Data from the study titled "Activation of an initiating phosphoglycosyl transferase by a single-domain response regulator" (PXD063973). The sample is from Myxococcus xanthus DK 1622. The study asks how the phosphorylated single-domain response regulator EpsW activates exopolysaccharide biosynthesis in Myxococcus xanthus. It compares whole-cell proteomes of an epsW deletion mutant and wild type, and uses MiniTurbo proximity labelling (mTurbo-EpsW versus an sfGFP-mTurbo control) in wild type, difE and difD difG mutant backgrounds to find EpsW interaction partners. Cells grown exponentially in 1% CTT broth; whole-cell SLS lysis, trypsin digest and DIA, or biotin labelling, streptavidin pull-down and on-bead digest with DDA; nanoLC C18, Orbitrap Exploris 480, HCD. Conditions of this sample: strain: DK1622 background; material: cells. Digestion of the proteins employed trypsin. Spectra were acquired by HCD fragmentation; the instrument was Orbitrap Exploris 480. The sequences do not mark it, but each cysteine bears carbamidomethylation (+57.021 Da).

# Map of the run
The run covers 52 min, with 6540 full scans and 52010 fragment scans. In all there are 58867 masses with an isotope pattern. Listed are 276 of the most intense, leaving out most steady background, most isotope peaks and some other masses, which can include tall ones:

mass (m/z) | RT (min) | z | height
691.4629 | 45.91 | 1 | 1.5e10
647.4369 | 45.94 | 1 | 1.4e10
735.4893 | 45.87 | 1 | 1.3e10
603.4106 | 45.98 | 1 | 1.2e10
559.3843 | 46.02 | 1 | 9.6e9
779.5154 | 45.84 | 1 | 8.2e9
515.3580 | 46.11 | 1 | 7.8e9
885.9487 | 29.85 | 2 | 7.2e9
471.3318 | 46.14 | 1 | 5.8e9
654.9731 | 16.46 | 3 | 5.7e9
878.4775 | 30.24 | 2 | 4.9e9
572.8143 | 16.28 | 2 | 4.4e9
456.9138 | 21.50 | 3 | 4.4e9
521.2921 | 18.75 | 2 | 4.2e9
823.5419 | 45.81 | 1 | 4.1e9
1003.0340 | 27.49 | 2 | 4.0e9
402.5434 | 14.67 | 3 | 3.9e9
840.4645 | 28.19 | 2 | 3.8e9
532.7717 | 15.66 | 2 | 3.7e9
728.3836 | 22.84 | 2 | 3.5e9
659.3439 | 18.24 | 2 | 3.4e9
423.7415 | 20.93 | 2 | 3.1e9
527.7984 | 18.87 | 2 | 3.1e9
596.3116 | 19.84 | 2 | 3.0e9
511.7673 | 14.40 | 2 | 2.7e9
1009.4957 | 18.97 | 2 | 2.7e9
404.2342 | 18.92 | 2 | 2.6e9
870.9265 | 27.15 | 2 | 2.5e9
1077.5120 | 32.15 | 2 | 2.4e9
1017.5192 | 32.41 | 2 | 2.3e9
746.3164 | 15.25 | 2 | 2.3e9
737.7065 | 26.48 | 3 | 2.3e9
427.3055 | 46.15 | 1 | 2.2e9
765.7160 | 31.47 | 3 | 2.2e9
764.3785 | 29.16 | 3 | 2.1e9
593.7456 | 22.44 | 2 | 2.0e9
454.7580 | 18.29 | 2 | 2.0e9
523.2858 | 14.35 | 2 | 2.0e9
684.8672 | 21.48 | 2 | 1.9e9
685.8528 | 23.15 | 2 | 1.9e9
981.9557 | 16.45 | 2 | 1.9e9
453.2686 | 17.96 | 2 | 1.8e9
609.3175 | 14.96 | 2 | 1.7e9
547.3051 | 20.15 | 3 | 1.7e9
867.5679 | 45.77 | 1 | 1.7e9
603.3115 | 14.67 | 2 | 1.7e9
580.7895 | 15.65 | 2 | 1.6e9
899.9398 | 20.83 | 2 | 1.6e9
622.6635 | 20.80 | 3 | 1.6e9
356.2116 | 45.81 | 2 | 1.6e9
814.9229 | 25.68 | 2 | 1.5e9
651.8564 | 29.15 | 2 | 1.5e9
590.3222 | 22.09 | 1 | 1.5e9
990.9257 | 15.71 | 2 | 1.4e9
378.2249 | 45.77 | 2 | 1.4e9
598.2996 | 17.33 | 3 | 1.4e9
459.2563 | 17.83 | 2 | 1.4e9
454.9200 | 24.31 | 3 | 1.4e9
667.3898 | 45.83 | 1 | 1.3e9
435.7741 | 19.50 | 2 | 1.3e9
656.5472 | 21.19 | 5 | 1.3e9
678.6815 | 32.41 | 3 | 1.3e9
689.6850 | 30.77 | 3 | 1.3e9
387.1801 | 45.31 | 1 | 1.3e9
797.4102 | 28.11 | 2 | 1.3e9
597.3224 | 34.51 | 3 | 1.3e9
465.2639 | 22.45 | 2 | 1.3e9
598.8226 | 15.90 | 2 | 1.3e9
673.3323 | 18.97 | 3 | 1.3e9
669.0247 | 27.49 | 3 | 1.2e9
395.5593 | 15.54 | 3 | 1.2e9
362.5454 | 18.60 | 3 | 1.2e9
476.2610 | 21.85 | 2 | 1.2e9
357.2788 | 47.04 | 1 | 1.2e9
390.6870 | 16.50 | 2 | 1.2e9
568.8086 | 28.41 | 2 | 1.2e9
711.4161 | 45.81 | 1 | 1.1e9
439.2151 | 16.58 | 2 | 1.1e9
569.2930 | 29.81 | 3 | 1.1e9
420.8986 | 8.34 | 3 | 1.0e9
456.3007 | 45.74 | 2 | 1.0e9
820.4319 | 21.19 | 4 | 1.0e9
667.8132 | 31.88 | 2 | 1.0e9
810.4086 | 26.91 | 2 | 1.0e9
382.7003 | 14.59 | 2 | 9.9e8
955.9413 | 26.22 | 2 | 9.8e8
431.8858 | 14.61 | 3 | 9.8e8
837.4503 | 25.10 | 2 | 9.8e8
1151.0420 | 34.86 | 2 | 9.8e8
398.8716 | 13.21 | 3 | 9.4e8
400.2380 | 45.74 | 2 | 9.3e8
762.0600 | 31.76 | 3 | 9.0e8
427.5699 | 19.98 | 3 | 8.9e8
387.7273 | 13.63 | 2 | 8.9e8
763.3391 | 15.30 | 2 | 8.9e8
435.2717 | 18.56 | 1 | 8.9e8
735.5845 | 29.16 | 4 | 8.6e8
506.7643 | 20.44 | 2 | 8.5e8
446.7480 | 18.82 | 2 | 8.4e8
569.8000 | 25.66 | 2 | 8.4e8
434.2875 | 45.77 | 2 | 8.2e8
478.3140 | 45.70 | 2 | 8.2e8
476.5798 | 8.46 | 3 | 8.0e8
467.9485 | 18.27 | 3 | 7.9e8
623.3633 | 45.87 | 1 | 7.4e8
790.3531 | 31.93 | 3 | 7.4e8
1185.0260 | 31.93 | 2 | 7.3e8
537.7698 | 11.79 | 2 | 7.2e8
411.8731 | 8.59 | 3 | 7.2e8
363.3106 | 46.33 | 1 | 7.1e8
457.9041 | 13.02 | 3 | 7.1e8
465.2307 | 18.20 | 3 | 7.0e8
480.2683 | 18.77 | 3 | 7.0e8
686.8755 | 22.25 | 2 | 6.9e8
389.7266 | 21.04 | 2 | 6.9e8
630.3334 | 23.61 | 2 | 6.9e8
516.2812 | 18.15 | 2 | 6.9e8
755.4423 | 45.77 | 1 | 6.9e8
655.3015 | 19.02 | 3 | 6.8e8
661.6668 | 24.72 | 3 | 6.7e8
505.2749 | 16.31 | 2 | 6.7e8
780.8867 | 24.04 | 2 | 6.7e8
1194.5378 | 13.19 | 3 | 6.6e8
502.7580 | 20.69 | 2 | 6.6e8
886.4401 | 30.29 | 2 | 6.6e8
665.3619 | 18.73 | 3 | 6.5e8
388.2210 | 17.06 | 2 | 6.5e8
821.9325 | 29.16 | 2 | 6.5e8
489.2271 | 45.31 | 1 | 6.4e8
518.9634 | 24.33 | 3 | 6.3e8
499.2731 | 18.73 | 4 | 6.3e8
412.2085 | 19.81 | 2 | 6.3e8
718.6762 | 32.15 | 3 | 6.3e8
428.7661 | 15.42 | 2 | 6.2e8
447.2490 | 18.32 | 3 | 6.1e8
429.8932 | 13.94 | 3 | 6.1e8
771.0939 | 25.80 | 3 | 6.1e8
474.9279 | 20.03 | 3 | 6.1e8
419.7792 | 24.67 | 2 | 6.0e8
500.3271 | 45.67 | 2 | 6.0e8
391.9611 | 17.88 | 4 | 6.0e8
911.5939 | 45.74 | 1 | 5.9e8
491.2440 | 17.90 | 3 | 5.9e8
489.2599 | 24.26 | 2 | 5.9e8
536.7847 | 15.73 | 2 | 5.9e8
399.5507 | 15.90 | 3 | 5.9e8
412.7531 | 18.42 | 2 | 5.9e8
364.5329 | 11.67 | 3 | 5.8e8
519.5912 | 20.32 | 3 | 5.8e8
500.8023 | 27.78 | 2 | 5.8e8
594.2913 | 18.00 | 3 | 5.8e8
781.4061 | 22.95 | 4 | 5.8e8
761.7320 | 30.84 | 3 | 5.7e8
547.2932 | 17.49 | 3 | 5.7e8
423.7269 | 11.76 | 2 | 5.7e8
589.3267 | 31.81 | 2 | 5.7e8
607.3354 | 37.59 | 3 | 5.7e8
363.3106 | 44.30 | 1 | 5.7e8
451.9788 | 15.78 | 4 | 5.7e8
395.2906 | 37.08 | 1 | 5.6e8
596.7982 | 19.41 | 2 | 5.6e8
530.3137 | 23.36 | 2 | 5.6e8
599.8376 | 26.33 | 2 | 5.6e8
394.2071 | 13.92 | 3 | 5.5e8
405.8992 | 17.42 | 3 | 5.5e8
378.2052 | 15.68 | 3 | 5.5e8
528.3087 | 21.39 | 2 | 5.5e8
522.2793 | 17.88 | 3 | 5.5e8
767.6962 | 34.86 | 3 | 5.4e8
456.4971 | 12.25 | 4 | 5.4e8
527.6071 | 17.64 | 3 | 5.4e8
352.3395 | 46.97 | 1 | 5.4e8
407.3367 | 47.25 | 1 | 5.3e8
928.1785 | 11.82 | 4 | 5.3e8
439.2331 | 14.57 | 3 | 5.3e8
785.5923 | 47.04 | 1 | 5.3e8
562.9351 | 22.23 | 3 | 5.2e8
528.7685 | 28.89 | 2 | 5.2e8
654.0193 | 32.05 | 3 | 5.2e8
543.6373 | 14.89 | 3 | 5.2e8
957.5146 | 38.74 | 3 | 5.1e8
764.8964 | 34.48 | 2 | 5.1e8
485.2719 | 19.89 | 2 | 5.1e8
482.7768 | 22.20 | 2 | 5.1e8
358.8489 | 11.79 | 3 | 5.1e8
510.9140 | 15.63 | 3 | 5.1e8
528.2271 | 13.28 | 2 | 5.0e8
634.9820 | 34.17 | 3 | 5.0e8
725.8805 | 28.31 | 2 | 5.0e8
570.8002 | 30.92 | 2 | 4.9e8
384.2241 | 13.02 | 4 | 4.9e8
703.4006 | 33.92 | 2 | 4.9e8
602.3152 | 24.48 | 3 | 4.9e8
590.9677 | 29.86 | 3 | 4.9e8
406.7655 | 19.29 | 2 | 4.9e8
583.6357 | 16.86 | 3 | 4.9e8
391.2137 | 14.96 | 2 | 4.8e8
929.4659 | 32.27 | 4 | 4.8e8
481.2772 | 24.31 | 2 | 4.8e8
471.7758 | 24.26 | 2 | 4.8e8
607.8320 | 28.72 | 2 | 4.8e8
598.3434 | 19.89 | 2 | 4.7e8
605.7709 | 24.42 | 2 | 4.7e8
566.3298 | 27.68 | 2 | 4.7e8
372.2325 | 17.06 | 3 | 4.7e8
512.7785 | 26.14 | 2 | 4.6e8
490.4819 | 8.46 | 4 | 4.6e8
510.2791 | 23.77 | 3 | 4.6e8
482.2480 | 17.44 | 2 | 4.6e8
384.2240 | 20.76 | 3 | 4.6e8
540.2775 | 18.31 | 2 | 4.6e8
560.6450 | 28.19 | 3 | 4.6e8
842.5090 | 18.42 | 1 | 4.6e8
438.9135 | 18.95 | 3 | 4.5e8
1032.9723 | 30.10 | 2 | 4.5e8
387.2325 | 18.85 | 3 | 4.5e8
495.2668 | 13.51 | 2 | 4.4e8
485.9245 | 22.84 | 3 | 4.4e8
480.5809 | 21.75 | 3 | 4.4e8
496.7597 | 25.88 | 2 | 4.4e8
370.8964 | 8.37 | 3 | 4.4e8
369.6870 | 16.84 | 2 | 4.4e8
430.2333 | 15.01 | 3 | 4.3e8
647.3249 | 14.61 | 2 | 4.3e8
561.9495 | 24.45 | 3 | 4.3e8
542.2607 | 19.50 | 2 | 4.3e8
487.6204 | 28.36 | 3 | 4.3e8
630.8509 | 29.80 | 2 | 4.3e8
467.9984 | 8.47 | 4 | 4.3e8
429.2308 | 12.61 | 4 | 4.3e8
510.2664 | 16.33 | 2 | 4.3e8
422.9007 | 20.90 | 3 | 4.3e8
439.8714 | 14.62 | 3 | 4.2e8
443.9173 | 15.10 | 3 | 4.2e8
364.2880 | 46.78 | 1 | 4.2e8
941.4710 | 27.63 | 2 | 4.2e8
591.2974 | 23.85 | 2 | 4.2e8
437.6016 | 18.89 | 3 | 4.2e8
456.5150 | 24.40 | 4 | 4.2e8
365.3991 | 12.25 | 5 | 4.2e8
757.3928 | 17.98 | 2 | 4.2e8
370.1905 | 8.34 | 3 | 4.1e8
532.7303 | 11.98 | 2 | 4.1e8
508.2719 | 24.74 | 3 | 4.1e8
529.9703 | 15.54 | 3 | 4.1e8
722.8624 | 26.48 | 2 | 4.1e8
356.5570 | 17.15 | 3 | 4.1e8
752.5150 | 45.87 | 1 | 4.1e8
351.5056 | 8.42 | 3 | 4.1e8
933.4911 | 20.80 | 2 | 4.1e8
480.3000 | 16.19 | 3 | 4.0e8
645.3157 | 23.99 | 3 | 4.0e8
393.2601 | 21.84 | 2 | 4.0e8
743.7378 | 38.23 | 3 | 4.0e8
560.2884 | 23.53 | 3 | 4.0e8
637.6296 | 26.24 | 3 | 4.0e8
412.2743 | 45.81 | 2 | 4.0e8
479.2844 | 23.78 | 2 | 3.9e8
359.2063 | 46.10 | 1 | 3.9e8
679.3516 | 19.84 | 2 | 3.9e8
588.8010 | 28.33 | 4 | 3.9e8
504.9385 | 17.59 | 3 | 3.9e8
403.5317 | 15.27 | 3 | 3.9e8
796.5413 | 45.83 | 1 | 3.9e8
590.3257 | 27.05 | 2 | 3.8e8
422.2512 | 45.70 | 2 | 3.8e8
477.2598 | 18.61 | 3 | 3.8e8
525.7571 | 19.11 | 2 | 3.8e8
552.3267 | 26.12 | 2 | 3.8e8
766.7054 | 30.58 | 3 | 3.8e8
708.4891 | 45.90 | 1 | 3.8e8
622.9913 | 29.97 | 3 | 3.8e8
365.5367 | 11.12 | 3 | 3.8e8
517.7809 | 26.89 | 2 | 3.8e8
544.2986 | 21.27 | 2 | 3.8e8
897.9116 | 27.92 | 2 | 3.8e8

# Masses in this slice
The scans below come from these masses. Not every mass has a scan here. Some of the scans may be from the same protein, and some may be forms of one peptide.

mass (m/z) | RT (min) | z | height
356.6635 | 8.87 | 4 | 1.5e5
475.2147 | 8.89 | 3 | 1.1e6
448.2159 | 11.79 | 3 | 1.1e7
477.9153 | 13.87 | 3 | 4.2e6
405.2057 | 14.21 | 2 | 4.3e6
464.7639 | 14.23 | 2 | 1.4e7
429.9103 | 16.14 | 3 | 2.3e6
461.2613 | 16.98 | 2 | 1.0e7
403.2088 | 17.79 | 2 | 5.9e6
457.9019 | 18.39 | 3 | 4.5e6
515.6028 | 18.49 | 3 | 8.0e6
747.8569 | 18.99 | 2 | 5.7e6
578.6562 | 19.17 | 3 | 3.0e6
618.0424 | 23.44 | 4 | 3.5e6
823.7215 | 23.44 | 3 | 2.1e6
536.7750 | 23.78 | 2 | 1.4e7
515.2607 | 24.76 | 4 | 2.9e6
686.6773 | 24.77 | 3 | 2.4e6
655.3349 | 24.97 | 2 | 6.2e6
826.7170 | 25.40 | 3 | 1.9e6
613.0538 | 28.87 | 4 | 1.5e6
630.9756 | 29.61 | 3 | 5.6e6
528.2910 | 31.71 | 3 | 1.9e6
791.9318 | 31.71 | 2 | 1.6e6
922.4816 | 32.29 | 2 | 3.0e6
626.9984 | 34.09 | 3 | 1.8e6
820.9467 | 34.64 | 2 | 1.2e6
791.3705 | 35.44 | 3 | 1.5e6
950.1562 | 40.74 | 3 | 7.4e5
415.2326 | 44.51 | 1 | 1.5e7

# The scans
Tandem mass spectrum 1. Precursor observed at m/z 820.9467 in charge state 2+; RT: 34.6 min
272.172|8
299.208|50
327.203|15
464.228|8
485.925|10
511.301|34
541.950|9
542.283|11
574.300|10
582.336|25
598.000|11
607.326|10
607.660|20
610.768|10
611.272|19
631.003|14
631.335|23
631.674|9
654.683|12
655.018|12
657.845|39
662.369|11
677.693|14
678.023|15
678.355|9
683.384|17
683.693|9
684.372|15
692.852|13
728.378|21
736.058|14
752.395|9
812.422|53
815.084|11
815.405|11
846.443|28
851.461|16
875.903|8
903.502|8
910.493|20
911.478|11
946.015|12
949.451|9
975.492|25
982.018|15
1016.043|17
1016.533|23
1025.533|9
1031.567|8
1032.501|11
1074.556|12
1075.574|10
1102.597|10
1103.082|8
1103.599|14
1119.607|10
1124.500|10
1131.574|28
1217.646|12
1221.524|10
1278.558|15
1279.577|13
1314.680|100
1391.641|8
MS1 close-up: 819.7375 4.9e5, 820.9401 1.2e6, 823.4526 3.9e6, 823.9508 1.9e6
Top hit: AVGVPDAGAAAVVVWMK 90%
From: Dihydroxyacetone kinase family protein (MXAN_0618, Q1DEN7)
Annotated peaks: 299.21 (a4), 327.20 (b4), 464.23 (y3), 657.85 (y13++), 662.37 (y5), 812.42 (precursor-NH3++), 903.50 (y8), 1031.57 (y10), 1102.60 (y11), 1217.65 (y12), 1314.68 (y13)

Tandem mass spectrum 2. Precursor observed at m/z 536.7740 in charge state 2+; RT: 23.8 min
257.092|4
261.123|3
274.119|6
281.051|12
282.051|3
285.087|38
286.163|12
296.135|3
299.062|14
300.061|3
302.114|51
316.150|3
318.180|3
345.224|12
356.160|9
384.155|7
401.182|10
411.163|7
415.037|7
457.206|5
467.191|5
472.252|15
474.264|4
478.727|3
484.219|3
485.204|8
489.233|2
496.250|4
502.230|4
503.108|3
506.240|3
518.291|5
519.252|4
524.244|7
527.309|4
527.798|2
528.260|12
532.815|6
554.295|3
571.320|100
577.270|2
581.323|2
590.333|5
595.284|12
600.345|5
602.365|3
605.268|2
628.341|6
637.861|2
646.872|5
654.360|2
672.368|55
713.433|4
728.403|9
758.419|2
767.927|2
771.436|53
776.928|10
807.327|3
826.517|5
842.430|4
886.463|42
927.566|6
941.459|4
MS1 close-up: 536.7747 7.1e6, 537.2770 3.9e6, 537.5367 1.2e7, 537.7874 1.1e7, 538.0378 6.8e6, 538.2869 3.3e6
Top hit: WDVTPEIGR 99%
From: Uncharacterized protein (MXAN_0762, Q1DE95)
Annotated peaks: 274.12 (a2), 286.16 (y5++), 302.11 (b2), 316.15 (int DVT), 345.22 (y3), 401.18 (b3), 474.26 (y4), 484.22 (b4-H2O), 502.23 (b4), 528.26 (precursor-NH3++), 554.30 (y5-NH3), 571.32 (y5), 654.36 (y6-H2O), 672.37 (y6), 771.44 (y7), 886.46 (y8)
Looks chimeric with: SHADLAPYIDHTLLKPEAR [z=4] - 296.14 (b3), 411.16 (b4), 472.25 (y4), 524.24 (b5), 595.28 (b6), 600.35 (y5), 713.43 (y6), 826.52 (y7), 927.57 (y8)

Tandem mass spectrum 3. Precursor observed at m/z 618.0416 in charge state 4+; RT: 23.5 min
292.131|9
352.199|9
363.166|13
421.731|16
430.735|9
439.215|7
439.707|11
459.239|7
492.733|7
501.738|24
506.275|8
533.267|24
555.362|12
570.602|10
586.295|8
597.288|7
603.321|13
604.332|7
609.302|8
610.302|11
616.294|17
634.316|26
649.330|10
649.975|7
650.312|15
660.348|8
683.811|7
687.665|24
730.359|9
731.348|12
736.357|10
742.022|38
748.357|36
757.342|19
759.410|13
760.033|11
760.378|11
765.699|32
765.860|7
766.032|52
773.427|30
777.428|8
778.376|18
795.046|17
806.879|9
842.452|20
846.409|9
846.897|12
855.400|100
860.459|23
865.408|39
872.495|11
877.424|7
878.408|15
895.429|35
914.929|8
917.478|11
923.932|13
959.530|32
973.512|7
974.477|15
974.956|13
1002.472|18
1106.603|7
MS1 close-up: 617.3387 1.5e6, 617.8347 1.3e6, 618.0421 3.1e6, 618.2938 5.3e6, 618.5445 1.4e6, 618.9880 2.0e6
Top hit: SSAYLTHPVFNSYHSETEMLR 99%
From: Glycine dehydrogenase (decarboxylating) (gcvP, Q1D7X2)
Annotated peaks: 352.20 (int LTH), 492.73 (y8-H2O++), 501.74 (y8++), 570.60 (y14+++), 609.30 (b11++), 616.29 (y15+++), 649.33 (y5), 649.98 (y16+++), 683.81 (y11++), 687.67 (y17+++), 742.02 (y18+++), 757.34 (y12++), 760.38 (b7), 765.70 (b20+++), 766.03 (b20+++ 13C), 778.38 (y6), 806.88 (y13++), 846.41 (b15++), 846.90 (y14-NH3++), 855.40 (y14++), 865.41 (y7), 914.93 (y15-H2O++), 923.93 (y15++), 1002.47 (y8)
Looks chimeric with: FLRQDVTVFNTGDSVR [z=3] - 533.27 (y5), 634.32 (y6), 660.35 (b5), 748.36 (y7), 860.46 (b7), 895.43 (y8), 959.53 (b8), 1106.60 (b9)

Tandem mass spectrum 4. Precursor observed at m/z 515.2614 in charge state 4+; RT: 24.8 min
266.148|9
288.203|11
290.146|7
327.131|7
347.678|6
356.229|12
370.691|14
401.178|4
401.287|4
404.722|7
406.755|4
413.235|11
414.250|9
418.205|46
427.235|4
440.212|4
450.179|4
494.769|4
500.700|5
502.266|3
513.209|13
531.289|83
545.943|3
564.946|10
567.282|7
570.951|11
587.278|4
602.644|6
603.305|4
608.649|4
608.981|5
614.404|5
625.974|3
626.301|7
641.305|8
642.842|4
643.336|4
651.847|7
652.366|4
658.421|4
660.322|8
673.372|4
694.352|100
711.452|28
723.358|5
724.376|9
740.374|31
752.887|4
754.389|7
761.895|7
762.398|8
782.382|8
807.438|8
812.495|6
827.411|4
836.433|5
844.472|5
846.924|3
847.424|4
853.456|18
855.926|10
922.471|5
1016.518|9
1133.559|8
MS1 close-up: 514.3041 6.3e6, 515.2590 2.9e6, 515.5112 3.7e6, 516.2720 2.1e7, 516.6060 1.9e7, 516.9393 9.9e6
Top hit: SFIGMGYHDTHTPNVILR 99%
From: Glycine dehydrogenase (decarboxylating) (gcvP, Q1D7X2)
Annotated peaks: 288.20 (y2), 356.23 (y6++), 401.29 (y3), 406.76 (y7++), 570.95 (y15+++), 608.65 (y16+++), 608.98 (y16+++ 13C), 614.40 (y5), 642.84 (y11-H2O++), 643.34 (y11-NH3++), 651.85 (y11++), 711.45 (y6), 724.38 (y12-H2O++), 752.89 (y13-H2O++), 761.90 (y13++), 762.40 (y13++ 13C), 812.50 (y7), 827.41 (y14++), 846.92 (y15-H2O++), 847.42 (y15-NH3++), 855.93 (y15++)

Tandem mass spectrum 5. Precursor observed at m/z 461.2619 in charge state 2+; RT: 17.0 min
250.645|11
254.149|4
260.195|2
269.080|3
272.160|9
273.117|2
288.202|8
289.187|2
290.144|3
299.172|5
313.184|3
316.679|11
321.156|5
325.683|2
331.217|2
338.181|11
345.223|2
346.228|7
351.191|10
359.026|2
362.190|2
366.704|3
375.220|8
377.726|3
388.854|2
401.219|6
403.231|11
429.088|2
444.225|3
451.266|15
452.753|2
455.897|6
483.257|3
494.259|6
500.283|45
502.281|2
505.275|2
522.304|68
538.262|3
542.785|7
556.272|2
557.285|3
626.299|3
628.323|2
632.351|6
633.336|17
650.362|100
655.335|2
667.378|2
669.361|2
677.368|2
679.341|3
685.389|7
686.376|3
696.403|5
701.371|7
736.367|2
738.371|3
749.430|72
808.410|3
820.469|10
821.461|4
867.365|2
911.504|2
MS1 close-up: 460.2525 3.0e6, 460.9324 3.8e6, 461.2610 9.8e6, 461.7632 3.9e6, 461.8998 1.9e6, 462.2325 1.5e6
Top hit: TAVQALYR 99%
From: Uncharacterized protein (MXAN_0745, Q1DEB2)
Annotated peaks: 254.15 (b3-H2O), 272.16 (b3), 299.17 (int AVQ), 321.16 (y2-NH3), 325.68 (y5++), 338.18 (y2), 366.70 (y6-NH3++), 375.22 (y6++), 451.27 (y3), 505.28 (y4-NH3), 522.30 (y4), 633.34 (y5-NH3), 650.36 (y5), 749.43 (y6), 820.47 (y7)
Looks chimeric with: IIDKNTPVPIDR [z=3] - 290.14 (y2), 403.23 (y3), 500.28 (y4), 685.39 (b6), 696.40 (y6)

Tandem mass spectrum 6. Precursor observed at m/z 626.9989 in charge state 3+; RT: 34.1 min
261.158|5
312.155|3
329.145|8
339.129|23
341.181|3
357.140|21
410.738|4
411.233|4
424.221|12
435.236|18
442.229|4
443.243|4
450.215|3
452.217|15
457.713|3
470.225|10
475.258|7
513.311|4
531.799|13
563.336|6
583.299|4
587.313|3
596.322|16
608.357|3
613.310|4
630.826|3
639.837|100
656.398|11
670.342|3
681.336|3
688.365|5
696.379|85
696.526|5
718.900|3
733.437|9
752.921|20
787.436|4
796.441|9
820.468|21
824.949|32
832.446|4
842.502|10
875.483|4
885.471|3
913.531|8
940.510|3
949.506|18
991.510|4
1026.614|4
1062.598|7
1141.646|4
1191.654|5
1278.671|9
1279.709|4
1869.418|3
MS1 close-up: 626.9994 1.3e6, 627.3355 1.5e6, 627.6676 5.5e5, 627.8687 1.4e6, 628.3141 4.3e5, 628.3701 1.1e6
Top hit: ETGSLLSELESGLKPYR 99%
From: Sphingosine-1-phosphate lyase (MXAN_2880, Q1D8D2)
Annotated peaks: 357.14 (b4-H2O), 410.74 (y7++), 435.24 (y3), 470.23 (b5-H2O), 475.26 (y8++), 531.80 (y9++), 563.34 (y4), 583.30 (b6-H2O), 587.31 (y10-H2O++), 596.32 (y10++), 630.83 (y11-H2O++), 639.84 (y11++), 670.34 (b7-H2O), 696.38 (y12++), 733.44 (y6), 752.92 (y13++), 787.44 (y14-H2O++), 796.44 (y14++), 820.47 (y7), 824.95 (y15++), 875.48 (y16++), 949.51 (y8), 1062.60 (y9), 1191.65 (y10), 1278.67 (y11)
Looks chimeric with: IDLASVPDALLK [z=2] - 656.40 (y6), 842.50 (y8), 913.53 (y9), 1026.61 (y10), 1141.65 (y11)

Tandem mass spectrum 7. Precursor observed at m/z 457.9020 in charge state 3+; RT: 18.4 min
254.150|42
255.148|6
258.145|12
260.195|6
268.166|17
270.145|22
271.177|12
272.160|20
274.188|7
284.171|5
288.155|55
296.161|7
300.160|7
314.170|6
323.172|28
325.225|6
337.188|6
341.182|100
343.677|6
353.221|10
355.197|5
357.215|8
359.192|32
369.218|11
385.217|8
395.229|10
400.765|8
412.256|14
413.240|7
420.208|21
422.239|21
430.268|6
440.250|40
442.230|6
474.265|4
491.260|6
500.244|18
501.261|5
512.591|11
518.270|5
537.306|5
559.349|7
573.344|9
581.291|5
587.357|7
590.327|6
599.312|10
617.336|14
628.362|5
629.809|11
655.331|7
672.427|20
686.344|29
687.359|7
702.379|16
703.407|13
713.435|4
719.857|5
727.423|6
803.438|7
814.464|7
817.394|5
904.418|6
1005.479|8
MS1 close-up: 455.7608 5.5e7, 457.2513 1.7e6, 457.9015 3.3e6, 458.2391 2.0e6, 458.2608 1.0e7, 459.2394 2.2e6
Top hit: LPGVTSMSVDTHK 99%
From: Sphingosine-1-phosphate lyase (MXAN_2880, Q1D8D2)
Annotated peaks: 268.17 (b3), 284.17 (y2), 300.16 (y5++), 343.68 (y6++), 385.22 (y3), 420.21 (y12+++), 500.24 (y4), 537.31 (b6-H2O), 581.29 (y11++), 599.31 (y5), 629.81 (y12++), 686.34 (b7), 817.39 (y7), 904.42 (y8), 1005.48 (y9)

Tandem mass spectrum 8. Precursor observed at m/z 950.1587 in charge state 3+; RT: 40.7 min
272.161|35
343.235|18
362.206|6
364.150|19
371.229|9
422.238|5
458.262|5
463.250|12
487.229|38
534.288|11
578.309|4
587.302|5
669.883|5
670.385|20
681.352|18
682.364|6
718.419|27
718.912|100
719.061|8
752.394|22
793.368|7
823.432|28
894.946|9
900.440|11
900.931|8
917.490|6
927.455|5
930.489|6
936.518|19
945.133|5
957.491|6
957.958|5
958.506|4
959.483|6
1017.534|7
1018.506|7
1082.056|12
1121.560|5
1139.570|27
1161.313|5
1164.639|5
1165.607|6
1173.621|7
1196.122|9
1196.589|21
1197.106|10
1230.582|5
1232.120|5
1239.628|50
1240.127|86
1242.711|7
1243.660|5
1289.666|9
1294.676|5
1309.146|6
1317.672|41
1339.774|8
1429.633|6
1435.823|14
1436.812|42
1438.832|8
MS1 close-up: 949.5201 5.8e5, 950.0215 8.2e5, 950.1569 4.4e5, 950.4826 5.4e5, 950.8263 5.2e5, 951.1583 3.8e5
Top hit: TLGVSLDETTRPADVEDILAAFATGTGK 99%
From: Glycine dehydrogenase (decarboxylating) (gcvP, Q1D7X2)
Annotated peaks: 272.16 (b3), 343.24 (a4), 362.21 (y4), 371.23 (b4), 458.26 (b5), 463.25 (y5), 534.29 (y6), 578.31 (b11-H2O++), 587.30 (b11++), 681.35 (y7), 752.39 (y8), 823.43 (y9), 900.44 (b17++), 936.52 (y10), 958.51 (y19-NH3++), 1017.53 (y20++), 1082.06 (y21++), 1139.57 (y22++), 1164.64 (y12), 1173.62 (b11), 1196.12 (y23++), 1239.63 (y24++), 1240.13 (y24++ 13C), 1309.15 (y26-NH3++), 1317.67 (y26++)

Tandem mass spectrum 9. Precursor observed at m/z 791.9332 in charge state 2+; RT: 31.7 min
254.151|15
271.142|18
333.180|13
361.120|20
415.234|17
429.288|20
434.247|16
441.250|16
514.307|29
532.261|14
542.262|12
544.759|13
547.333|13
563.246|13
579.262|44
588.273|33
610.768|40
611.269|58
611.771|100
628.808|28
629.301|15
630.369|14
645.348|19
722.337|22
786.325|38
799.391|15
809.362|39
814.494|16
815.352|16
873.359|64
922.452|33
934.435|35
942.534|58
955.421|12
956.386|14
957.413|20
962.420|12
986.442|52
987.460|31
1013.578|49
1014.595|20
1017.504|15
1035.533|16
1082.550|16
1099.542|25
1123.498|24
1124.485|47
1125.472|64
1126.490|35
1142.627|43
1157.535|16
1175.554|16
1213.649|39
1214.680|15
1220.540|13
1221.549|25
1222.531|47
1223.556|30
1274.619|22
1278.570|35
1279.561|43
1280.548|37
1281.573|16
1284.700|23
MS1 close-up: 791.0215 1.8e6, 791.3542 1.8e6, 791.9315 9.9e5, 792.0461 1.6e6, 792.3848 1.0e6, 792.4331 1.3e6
Top hit: VAGAAAEAGAALQDVLR 90%
From: Dihydroxyacetone kinase family protein (MXAN_0618, Q1DEN7)
Annotated peaks: 441.25 (b6), 630.37 (y5), 814.49 (y7), 942.53 (y9), 1013.58 (y10), 1142.63 (y11), 1213.65 (y12), 1284.70 (y13)

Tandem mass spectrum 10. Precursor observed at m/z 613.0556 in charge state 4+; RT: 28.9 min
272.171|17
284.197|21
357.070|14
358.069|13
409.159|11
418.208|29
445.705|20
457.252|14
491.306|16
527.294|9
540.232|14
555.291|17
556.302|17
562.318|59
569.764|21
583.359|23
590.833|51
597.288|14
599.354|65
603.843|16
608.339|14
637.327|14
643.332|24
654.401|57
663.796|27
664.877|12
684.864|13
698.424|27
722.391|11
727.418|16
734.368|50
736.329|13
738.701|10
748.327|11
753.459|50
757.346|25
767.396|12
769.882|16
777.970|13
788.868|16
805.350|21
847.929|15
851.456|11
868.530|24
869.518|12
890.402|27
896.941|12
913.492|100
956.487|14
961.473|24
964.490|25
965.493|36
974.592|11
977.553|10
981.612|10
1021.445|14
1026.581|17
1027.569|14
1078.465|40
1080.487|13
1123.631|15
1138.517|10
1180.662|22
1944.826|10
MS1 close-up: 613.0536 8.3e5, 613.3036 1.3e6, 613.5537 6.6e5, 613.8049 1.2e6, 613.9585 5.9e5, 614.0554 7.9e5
Top hit: TFCIPHGGGGPGMGPICVASHLVK 99%
From: Glycine dehydrogenase (decarboxylating) (gcvP, Q1D7X2)
Annotated peaks: 409.16 (b3), 457.25 (y8++), 562.32 (y10++), 569.76 (b12++), 583.36 (y5), 590.83 (y11++), 643.33 (y20+++), 654.40 (y6), 663.80 (b14++), 684.86 (y13++), 734.37 (y22+++), 753.46 (y7), 913.49 (y8), 964.49 (y20++), 1026.58 (y9), 1123.63 (y10), 1138.52 (b12), 1180.66 (y11)

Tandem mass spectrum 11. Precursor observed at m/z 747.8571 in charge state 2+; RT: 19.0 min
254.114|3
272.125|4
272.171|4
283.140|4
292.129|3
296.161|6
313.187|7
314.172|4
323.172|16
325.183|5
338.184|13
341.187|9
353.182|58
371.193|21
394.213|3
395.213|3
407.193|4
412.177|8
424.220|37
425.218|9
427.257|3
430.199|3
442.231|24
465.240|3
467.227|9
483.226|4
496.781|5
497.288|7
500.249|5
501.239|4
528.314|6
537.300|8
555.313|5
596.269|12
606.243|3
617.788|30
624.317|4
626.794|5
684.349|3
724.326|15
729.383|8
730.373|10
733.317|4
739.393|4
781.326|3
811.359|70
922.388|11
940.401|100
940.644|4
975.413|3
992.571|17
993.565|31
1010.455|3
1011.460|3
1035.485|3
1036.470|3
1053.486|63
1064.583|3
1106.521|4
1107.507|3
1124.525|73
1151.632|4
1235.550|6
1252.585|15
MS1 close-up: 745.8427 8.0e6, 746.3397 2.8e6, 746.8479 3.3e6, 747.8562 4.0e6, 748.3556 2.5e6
Top hit: ELQALESQEEYR 99%
From: Sphingosine-1-phosphate lyase (MXAN_2880, Q1D8D2)
Annotated peaks: 296.16 (int ALE-H2O), 313.19 (int LQA), 314.17 (int ALE), 338.18 (y2), 353.18 (b3-H2O), 371.19 (b3), 424.22 (b4-H2O), 442.23 (b4), 467.23 (y3), 537.30 (b5-H2O), 555.31 (b5), 596.27 (y4), 617.79 (y10-H2O++), 626.79 (y10++), 724.33 (y5), 811.36 (y6), 922.39 (y7-H2O), 940.40 (y7), 1011.46 (b9-NH3), 1035.49 (y8-H2O), 1036.47 (y8-NH3), 1053.49 (y8), 1106.52 (y9-H2O), 1107.51 (y9-NH3), 1124.53 (y9), 1235.55 (y10-NH3), 1252.59 (y10)

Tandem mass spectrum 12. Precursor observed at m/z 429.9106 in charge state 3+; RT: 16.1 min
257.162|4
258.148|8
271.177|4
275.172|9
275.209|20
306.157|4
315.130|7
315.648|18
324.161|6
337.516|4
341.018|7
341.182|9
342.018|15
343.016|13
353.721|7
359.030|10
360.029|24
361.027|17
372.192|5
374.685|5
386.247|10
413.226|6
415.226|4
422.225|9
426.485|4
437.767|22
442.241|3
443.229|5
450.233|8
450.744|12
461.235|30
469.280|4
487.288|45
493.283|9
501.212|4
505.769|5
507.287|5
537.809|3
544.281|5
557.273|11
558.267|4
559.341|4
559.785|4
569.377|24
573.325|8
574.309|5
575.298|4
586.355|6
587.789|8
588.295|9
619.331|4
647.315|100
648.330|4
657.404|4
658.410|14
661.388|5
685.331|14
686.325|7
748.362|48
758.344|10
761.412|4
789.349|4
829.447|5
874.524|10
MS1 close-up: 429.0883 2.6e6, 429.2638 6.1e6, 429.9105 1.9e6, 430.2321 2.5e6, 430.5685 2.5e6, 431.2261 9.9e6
Top hit: AAAAEPAHPALLR 90%
From: histidine kinase (MXAN_6953, Q1CX05)
Annotated peaks: 271.18 (y2-NH3), 353.72 (y6++), 437.77 (y8++), 493.28 (y9-H2O++), 537.81 (y10++), 569.38 (y5), 573.33 (y11++), 874.52 (y8)

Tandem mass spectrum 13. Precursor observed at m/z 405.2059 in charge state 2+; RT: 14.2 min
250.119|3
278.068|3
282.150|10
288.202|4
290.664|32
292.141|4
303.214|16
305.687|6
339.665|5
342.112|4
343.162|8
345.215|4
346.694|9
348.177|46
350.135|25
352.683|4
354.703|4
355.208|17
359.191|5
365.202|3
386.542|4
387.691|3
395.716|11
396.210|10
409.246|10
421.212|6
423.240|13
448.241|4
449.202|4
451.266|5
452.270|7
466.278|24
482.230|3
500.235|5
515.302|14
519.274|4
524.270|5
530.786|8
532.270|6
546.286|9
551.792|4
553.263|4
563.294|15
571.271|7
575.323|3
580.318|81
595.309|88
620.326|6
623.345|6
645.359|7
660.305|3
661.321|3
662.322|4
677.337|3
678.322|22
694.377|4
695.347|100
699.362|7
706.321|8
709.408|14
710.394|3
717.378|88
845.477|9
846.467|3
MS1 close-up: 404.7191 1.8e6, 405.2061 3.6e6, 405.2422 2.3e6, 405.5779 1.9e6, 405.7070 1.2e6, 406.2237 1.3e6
Top hit: DAVDYVK 90%
From: Sphingosine-1-phosphate lyase (MXAN_2880, Q1D8D2)
Annotated peaks: 409.25 (y3), 524.27 (y4), 623.35 (y5), 694.38 (y6)
Looks chimeric with: ALALKPTATEAK [z=3] - 448.24 (y4), 519.27 (y5), 620.33 (y6), 717.38 (y7), 845.48 (y8)

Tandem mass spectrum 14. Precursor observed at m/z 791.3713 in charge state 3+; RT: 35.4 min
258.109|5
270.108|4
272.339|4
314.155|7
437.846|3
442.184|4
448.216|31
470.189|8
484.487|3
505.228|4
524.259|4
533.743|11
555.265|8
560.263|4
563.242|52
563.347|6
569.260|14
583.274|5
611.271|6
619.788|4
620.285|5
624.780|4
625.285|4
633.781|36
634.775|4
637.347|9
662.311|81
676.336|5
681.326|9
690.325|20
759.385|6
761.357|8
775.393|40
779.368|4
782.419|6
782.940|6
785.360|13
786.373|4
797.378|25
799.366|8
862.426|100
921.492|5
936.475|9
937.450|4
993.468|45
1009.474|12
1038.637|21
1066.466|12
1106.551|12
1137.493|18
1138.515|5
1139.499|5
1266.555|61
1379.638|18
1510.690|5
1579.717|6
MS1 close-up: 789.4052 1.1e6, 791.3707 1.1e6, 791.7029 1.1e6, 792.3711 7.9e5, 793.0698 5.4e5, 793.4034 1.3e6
Top hit: TVWHLCPDGAELMSLVDSEGR 99%
From: Uncharacterized protein (MXAN_0745, Q1DEB2)
Annotated peaks: 258.11 (int GAE), 270.11 (int PDG), 448.22 (y4), 470.19 (int PDGAE), 505.23 (b8++), 524.26 (b4), 533.74 (b9++), 560.26 (b10-H2O++), 563.24 (y5), 569.26 (b10++), 583.27 (int PDGAEL), 624.78 (b11-H2O++), 625.29 (b11-H2O++ 13C), 633.78 (b11++), 637.35 (b5), 662.31 (y6), 681.33 (b12-H2O++), 690.33 (b12++), 775.39 (y7), 779.37 (b6-H2O), 785.36 (precursor-H2O+++), 797.38 (b6), 799.37 (b14++), 862.43 (y8), 993.47 (y9), 1066.47 (b9), 1106.55 (y10), 1266.56 (b11), 1379.64 (b12), 1510.69 (b13), 1579.72 (b14-H2O)

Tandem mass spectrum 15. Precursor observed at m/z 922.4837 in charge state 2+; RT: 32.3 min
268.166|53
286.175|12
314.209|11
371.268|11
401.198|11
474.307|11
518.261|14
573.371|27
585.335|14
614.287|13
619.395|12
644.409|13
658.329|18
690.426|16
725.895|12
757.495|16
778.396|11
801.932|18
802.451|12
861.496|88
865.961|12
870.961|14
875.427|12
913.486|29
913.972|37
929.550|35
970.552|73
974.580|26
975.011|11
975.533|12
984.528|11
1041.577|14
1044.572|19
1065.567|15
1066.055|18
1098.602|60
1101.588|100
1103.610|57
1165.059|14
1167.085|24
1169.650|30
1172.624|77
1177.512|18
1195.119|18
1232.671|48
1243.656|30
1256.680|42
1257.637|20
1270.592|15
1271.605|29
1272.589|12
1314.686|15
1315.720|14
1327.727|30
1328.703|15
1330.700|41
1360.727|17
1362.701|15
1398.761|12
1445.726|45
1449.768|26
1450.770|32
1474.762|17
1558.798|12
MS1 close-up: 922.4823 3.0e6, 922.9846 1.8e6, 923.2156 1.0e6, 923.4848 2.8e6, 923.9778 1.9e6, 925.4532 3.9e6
Top hit: LTALDSAAGDGDLGLSLVR 90%
From: Dihydroxyacetone kinase family protein (MXAN_0618, Q1DEN7)
Annotated peaks: 268.17 (b3-H2O), 286.18 (b3), 314.21 (int LSL), 474.31 (y4), 644.41 (y6), 757.50 (y7), 865.96 (y18++), 913.49 (precursor-H2O++), 913.97 (precursor-NH3++), 929.55 (y9), 1044.57 (y10), 1101.59 (y11), 1172.62 (y12), 1243.66 (y13), 1330.70 (y14), 1445.73 (y15), 1558.80 (y16)

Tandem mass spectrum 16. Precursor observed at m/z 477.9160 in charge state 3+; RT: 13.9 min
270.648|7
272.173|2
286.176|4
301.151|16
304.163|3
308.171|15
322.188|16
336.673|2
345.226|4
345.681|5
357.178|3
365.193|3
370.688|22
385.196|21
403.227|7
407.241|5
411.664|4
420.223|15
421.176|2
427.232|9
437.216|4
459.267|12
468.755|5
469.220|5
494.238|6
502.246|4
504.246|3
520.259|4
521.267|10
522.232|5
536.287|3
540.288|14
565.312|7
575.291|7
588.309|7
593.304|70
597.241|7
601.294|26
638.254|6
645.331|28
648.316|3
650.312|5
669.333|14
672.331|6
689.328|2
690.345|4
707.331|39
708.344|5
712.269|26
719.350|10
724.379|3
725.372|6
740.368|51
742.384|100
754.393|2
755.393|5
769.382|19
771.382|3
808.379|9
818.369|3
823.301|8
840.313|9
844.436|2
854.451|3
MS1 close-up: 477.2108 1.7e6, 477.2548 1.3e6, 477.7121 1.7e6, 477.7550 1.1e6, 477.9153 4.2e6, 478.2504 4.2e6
Top hit: VHAVEGPPGENGLR 99%
From: Uncharacterized protein (MXAN_0745, Q1DEB2)
Annotated peaks: 308.17 (b3), 336.67 (b7-H2O++), 345.23 (y3), 345.68 (b7++), 407.24 (b4), 420.22 (y8++), 459.27 (y4), 504.25 (y10-H2O++), 536.29 (b5), 565.31 (a6), 575.29 (b6-H2O), 588.31 (y5), 593.30 (b6), 645.33 (y6), 724.38 (y7-H2O), 742.38 (y7), 844.44 (b9)
Looks chimeric with: LQDCDFR [z=2] - 322.19 (y2), 357.18 (b3), 437.22 (y3), 597.24 (y4), 712.27 (y5)

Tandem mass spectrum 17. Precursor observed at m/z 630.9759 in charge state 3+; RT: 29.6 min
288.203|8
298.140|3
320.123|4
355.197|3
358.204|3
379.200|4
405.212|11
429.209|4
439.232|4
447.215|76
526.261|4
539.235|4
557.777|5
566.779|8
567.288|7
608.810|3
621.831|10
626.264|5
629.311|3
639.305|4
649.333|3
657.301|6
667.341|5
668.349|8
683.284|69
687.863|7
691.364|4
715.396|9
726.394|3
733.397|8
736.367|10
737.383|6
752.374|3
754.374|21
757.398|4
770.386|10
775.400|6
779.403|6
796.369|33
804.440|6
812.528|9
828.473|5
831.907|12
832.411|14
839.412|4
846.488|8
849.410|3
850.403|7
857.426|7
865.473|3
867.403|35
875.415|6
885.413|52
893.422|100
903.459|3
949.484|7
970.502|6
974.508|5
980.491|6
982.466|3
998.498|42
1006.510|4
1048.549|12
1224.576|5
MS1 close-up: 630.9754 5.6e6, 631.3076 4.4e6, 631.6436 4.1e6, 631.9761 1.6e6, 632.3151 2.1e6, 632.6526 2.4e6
Top hit: DLSLTHSMIPLGSCTMK 99%
From: Glycine dehydrogenase (decarboxylating) (gcvP, Q1D7X2)
Annotated peaks: 298.14 (b3-H2O), 355.20 (int PLGS), 379.20 (y3), 439.23 (int SLTH), 447.22 (y8++), 539.24 (y4), 626.26 (y5), 649.33 (b6-H2O), 667.34 (b6), 683.28 (y6), 736.37 (b7-H2O), 754.37 (b7), 796.37 (y7), 831.91 (y15++), 832.41 (y15++ 13C), 867.40 (b8-H2O), 875.42 (y8-H2O), 885.41 (b8), 893.42 (y8), 970.50 (a9), 980.49 (b9-H2O), 998.50 (b9), 1006.51 (y9), 1224.58 (y11)

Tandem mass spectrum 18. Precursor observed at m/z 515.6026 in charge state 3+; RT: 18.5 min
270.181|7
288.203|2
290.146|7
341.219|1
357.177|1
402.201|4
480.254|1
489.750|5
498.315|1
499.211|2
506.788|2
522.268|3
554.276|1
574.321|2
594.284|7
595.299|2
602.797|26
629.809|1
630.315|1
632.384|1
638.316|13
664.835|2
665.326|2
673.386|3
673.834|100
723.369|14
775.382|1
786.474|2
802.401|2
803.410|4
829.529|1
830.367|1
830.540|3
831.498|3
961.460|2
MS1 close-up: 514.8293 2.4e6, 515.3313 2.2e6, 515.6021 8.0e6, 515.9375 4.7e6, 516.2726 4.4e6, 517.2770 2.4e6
Top hit: VVAAPEWNRPYSR 99%
From: Glycine dehydrogenase (decarboxylating) (gcvP, Q1D7X2)
Annotated peaks: 270.18 (b3), 341.22 (b4), 489.75 (y7++), 522.27 (y4), 554.28 (y8++), 594.28 (y9-NH3++), 602.80 (y9++), 629.81 (y10-NH3++), 630.32 (y10-NH3++ 13C), 638.32 (y10++), 664.84 (y11-H2O++), 665.33 (y11-NH3++), 673.83 (y11++), 723.37 (y12++), 775.38 (y6-NH3), 961.46 (y7-NH3)

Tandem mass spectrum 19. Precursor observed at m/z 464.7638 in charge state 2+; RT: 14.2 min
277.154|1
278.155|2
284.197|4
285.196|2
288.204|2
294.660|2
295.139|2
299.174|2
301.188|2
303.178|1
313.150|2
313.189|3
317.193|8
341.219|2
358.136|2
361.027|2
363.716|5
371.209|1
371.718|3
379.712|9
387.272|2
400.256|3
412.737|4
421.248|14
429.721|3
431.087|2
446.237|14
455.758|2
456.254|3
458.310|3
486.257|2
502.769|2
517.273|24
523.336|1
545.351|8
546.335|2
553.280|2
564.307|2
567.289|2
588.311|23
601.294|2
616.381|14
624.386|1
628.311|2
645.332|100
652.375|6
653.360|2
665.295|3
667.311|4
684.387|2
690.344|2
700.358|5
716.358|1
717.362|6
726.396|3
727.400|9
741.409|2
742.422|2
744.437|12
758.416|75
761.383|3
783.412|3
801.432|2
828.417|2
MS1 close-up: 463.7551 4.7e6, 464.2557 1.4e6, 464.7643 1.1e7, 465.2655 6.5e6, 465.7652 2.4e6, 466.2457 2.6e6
Top hit: AVLGAAEAAR 99%
From: Glycine dehydrogenase (decarboxylating) (gcvP, Q1D7X2)
Annotated peaks: 284.20 (b3), 294.66 (y6++), 313.19 (int LGAA), 317.19 (y3), 341.22 (b4), 379.71 (y8++), 446.24 (y4), 455.76 (precursor-H2O++), 456.25 (precursor-NH3++), 517.27 (y5), 588.31 (y6), 628.31 (y7-NH3), 645.33 (y7), 758.42 (y8)

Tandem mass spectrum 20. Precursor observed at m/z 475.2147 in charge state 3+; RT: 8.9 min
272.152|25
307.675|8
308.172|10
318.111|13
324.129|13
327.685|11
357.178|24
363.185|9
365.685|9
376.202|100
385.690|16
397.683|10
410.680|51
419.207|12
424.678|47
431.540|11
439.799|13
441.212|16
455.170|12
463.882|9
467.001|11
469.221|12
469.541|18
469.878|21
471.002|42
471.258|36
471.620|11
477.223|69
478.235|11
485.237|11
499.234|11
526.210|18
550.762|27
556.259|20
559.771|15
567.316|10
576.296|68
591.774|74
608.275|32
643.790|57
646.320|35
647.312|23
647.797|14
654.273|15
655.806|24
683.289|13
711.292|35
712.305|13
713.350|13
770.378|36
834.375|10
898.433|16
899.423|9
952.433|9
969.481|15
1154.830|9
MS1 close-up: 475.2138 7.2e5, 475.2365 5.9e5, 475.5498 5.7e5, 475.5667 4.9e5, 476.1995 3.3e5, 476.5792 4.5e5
Top hit: HADMAQGHVNMGR 99%
From: Aha1 domain protein (MXAN_0676, Q1DEH9)
Annotated peaks: 318.11 (int ADM), 324.13 (b3), 357.18 (y6++), 363.19 (y3), 385.69 (y7++), 424.68 (b8++), 441.21 (y8-NH3++), 455.17 (b4), 469.54 (precursor-NH3+++), 469.88 (precursor-NH3+++ 13C), 477.22 (y4), 485.24 (y9++), 526.21 (b5), 550.76 (y10++), 576.30 (y5), 608.28 (y11++), 643.79 (y12++), 654.27 (b6), 711.29 (b7), 713.35 (y6), 770.38 (y7), 898.43 (y8), 952.43 (y9-NH3), 969.48 (y9)

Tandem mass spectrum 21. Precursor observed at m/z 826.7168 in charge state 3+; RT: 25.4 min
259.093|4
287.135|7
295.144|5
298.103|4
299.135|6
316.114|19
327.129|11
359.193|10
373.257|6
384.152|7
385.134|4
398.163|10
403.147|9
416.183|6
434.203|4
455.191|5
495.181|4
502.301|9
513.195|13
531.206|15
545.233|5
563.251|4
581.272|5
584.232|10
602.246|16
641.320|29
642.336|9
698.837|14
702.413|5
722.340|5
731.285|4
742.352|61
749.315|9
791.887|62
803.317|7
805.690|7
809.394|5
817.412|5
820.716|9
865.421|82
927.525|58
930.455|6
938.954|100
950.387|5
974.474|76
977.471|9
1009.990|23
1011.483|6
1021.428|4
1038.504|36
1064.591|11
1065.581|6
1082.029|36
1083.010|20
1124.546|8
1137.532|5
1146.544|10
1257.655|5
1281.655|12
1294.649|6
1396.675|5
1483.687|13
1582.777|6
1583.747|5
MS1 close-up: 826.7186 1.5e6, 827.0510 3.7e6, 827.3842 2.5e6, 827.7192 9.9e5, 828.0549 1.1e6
Top hit: GEESGAAFFVSDGCHPQTVEVVR 99%
From: Glycine dehydrogenase (decarboxylating) (gcvP, Q1D7X2)
Annotated peaks: 259.09 (int EE), 287.14 (int SGAA), 295.14 (int FF), 298.10 (b3-H2O), 316.11 (b3), 373.26 (y3), 385.13 (b4-H2O), 403.15 (b4), 502.30 (y4), 513.20 (b6-H2O), 531.21 (b6), 584.23 (b7-H2O), 602.25 (b7), 641.32 (y11++), 698.84 (y12++), 702.41 (y6), 742.35 (y13++), 749.32 (b8), 791.89 (y14++), 820.72 (precursor-H2O+++), 865.42 (y15++), 927.53 (y8), 930.46 (y16-NH3++), 938.95 (y16++), 974.47 (y17++), 1009.99 (y18++), 1038.50 (y19++), 1064.59 (y9), 1082.03 (y20++), 1137.53 (y21-H2O++), 1146.54 (y21++), 1281.66 (y11), 1396.68 (y12), 1483.69 (y13), 1582.78 (y14)

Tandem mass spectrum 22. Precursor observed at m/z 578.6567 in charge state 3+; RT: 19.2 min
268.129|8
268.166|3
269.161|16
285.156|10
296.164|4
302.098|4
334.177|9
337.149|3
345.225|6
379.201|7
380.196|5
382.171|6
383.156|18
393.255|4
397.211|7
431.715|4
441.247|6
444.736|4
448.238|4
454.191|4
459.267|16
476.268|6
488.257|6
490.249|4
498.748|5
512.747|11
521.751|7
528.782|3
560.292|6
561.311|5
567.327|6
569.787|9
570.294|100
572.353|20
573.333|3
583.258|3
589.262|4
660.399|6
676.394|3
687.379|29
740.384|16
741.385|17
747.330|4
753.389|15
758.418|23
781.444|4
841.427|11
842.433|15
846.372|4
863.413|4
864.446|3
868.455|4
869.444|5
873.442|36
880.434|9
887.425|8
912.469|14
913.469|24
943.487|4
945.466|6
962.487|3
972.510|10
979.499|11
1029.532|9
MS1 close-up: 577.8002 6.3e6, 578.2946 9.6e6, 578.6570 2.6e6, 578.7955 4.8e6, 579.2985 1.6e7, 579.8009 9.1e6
Top hit: TAHRPLPDSVVTVDVK 90%
From: PilZ domain-containing protein (MXAN_0961, Q1DDQ1)
Annotated peaks: 444.74 (b8++), 488.26 (b9++), 528.78 (b10-H2O++), 660.40 (y6), 676.39 (b6), 687.38 (b13++), 781.44 (y14++)
Looks chimeric with: QGVDADINGLR [z=2] - 285.16 (b3), 345.23 (y3), 459.27 (y4), 572.35 (y5), 758.42 (y7), 873.44 (y8), 1029.53 (y10)

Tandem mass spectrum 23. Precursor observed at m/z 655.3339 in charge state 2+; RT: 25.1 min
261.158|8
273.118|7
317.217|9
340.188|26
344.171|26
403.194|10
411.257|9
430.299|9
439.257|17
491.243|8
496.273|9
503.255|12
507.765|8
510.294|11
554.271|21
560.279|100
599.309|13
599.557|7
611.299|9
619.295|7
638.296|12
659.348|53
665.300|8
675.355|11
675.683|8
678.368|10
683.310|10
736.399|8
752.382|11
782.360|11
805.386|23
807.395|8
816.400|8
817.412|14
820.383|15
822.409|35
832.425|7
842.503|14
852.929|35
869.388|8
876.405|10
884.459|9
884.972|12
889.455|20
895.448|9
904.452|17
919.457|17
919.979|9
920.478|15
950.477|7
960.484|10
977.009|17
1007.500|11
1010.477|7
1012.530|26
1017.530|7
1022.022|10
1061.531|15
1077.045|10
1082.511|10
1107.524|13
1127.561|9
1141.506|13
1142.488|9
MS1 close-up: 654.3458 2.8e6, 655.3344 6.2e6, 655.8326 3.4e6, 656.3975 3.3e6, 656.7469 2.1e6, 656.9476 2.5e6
Top hit: FTTAGGDLMLGAR 90%
From: histidine kinase (MXAN_6953, Q1CX05)
Annotated peaks: 403.19 (b4-H2O), 832.43 (y8), 889.46 (y9), 960.48 (y10), 1061.53 (y11)

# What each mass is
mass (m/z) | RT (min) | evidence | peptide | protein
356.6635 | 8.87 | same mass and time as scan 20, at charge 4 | HADMAQGHVNMGR | Aha1 domain protein (Q1DEH9)
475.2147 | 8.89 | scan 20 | HADMAQGHVNMGR | Aha1 domain protein (Q1DEH9)
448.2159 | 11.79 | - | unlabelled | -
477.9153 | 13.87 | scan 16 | VHAVEGPPGENGLR | Uncharacterized protein (Q1DEB2)
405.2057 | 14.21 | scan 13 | DAVDYVK | Sphingosine-1-phosphate lyase (Q1D8D2)
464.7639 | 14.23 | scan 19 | AVLGAAEAAR | gcvP
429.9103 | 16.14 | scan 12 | AAAAEPAHPALLR | histidine kinase (Q1CX05)
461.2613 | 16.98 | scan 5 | TAVQALYR | Uncharacterized protein (Q1DEB2)
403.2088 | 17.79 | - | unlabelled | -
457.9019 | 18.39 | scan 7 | LPGVTSMSVDTHK | Sphingosine-1-phosphate lyase (Q1D8D2)
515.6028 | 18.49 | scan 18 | VVAAPEWNRPYSR | gcvP
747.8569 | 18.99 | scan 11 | ELQALESQEEYR | Sphingosine-1-phosphate lyase (Q1D8D2)
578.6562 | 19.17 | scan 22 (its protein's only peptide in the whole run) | TAHRPLPDSVVTVDVK | PilZ domain-containing protein (Q1DDQ1) (rests on one peptide)
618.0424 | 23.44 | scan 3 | SSAYLTHPVFNSYHSETEMLR | gcvP
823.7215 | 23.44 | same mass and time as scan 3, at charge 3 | SSAYLTHPVFNSYHSETEMLR | gcvP
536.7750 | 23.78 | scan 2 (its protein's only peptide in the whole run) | WDVTPEIGR | Uncharacterized protein (Q1DE95) (rests on one peptide)
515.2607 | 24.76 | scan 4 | SFIGMGYHDTHTPNVILR | gcvP
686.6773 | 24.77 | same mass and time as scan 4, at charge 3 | SFIGMGYHDTHTPNVILR | gcvP
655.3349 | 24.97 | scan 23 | FTTAGGDLMLGAR | histidine kinase (Q1CX05)
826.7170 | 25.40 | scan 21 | GEESGAAFFVSDGCHPQTVEVVR | gcvP
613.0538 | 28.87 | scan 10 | TFCIPHGGGGPGMGPICVASHLVK | gcvP
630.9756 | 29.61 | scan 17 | DLSLTHSMIPLGSCTMK | gcvP
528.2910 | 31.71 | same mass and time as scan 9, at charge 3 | VAGAAAEAGAALQDVLR | Dihydroxyacetone kinase family protein (Q1DEN7)
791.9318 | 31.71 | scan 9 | VAGAAAEAGAALQDVLR | Dihydroxyacetone kinase family protein (Q1DEN7)
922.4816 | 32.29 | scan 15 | LTALDSAAGDGDLGLSLVR | Dihydroxyacetone kinase family protein (Q1DEN7)
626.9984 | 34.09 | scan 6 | ETGSLLSELESGLKPYR | Sphingosine-1-phosphate lyase (Q1D8D2)
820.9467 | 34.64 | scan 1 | AVGVPDAGAAAVVVWMK | Dihydroxyacetone kinase family protein (Q1DEN7)
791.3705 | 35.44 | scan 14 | TVWHLCPDGAELMSLVDSEGR | Uncharacterized protein (Q1DEB2)
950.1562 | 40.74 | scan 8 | TLGVSLDETTRPADVEDILAAFATGTGK | gcvP
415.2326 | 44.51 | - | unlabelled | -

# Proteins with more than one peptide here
- Scans 1, 9 and 15: 3 peptides of Dihydroxyacetone kinase family protein (MXAN_0618, Q1DEN7). These scans cover residues 162-178, 385-403 and 543-559 of its 566 residues.
- Scans 3, 4, 8, 10, 17, 18, 19 and 21: 8 peptides of Glycine dehydrogenase (decarboxylating) (gcvP, Q1D7X2). These scans cover residues 80-97, 165-187, 402-411, 421-448, 473-493, 502-518, 712-735 and 908-920 of its 971 residues.
- Scans 5, 14 and 16: 3 peptides of Uncharacterized protein (MXAN_0745, Q1DEB2). These scans cover residues 39-81 of its 239 residues.
- Scans 6, 7, 11 and 13: 4 peptides of Sphingosine-1-phosphate lyase (MXAN_2880, Q1D8D2). These scans cover residues 40-56, 78-89, 300-312 and 464-470 of its 509 residues.
- Scans 12 and 23: 2 peptides of histidine kinase (MXAN_6953, Q1CX05). These scans cover residues 267-279 and 480-492 of its 588 residues.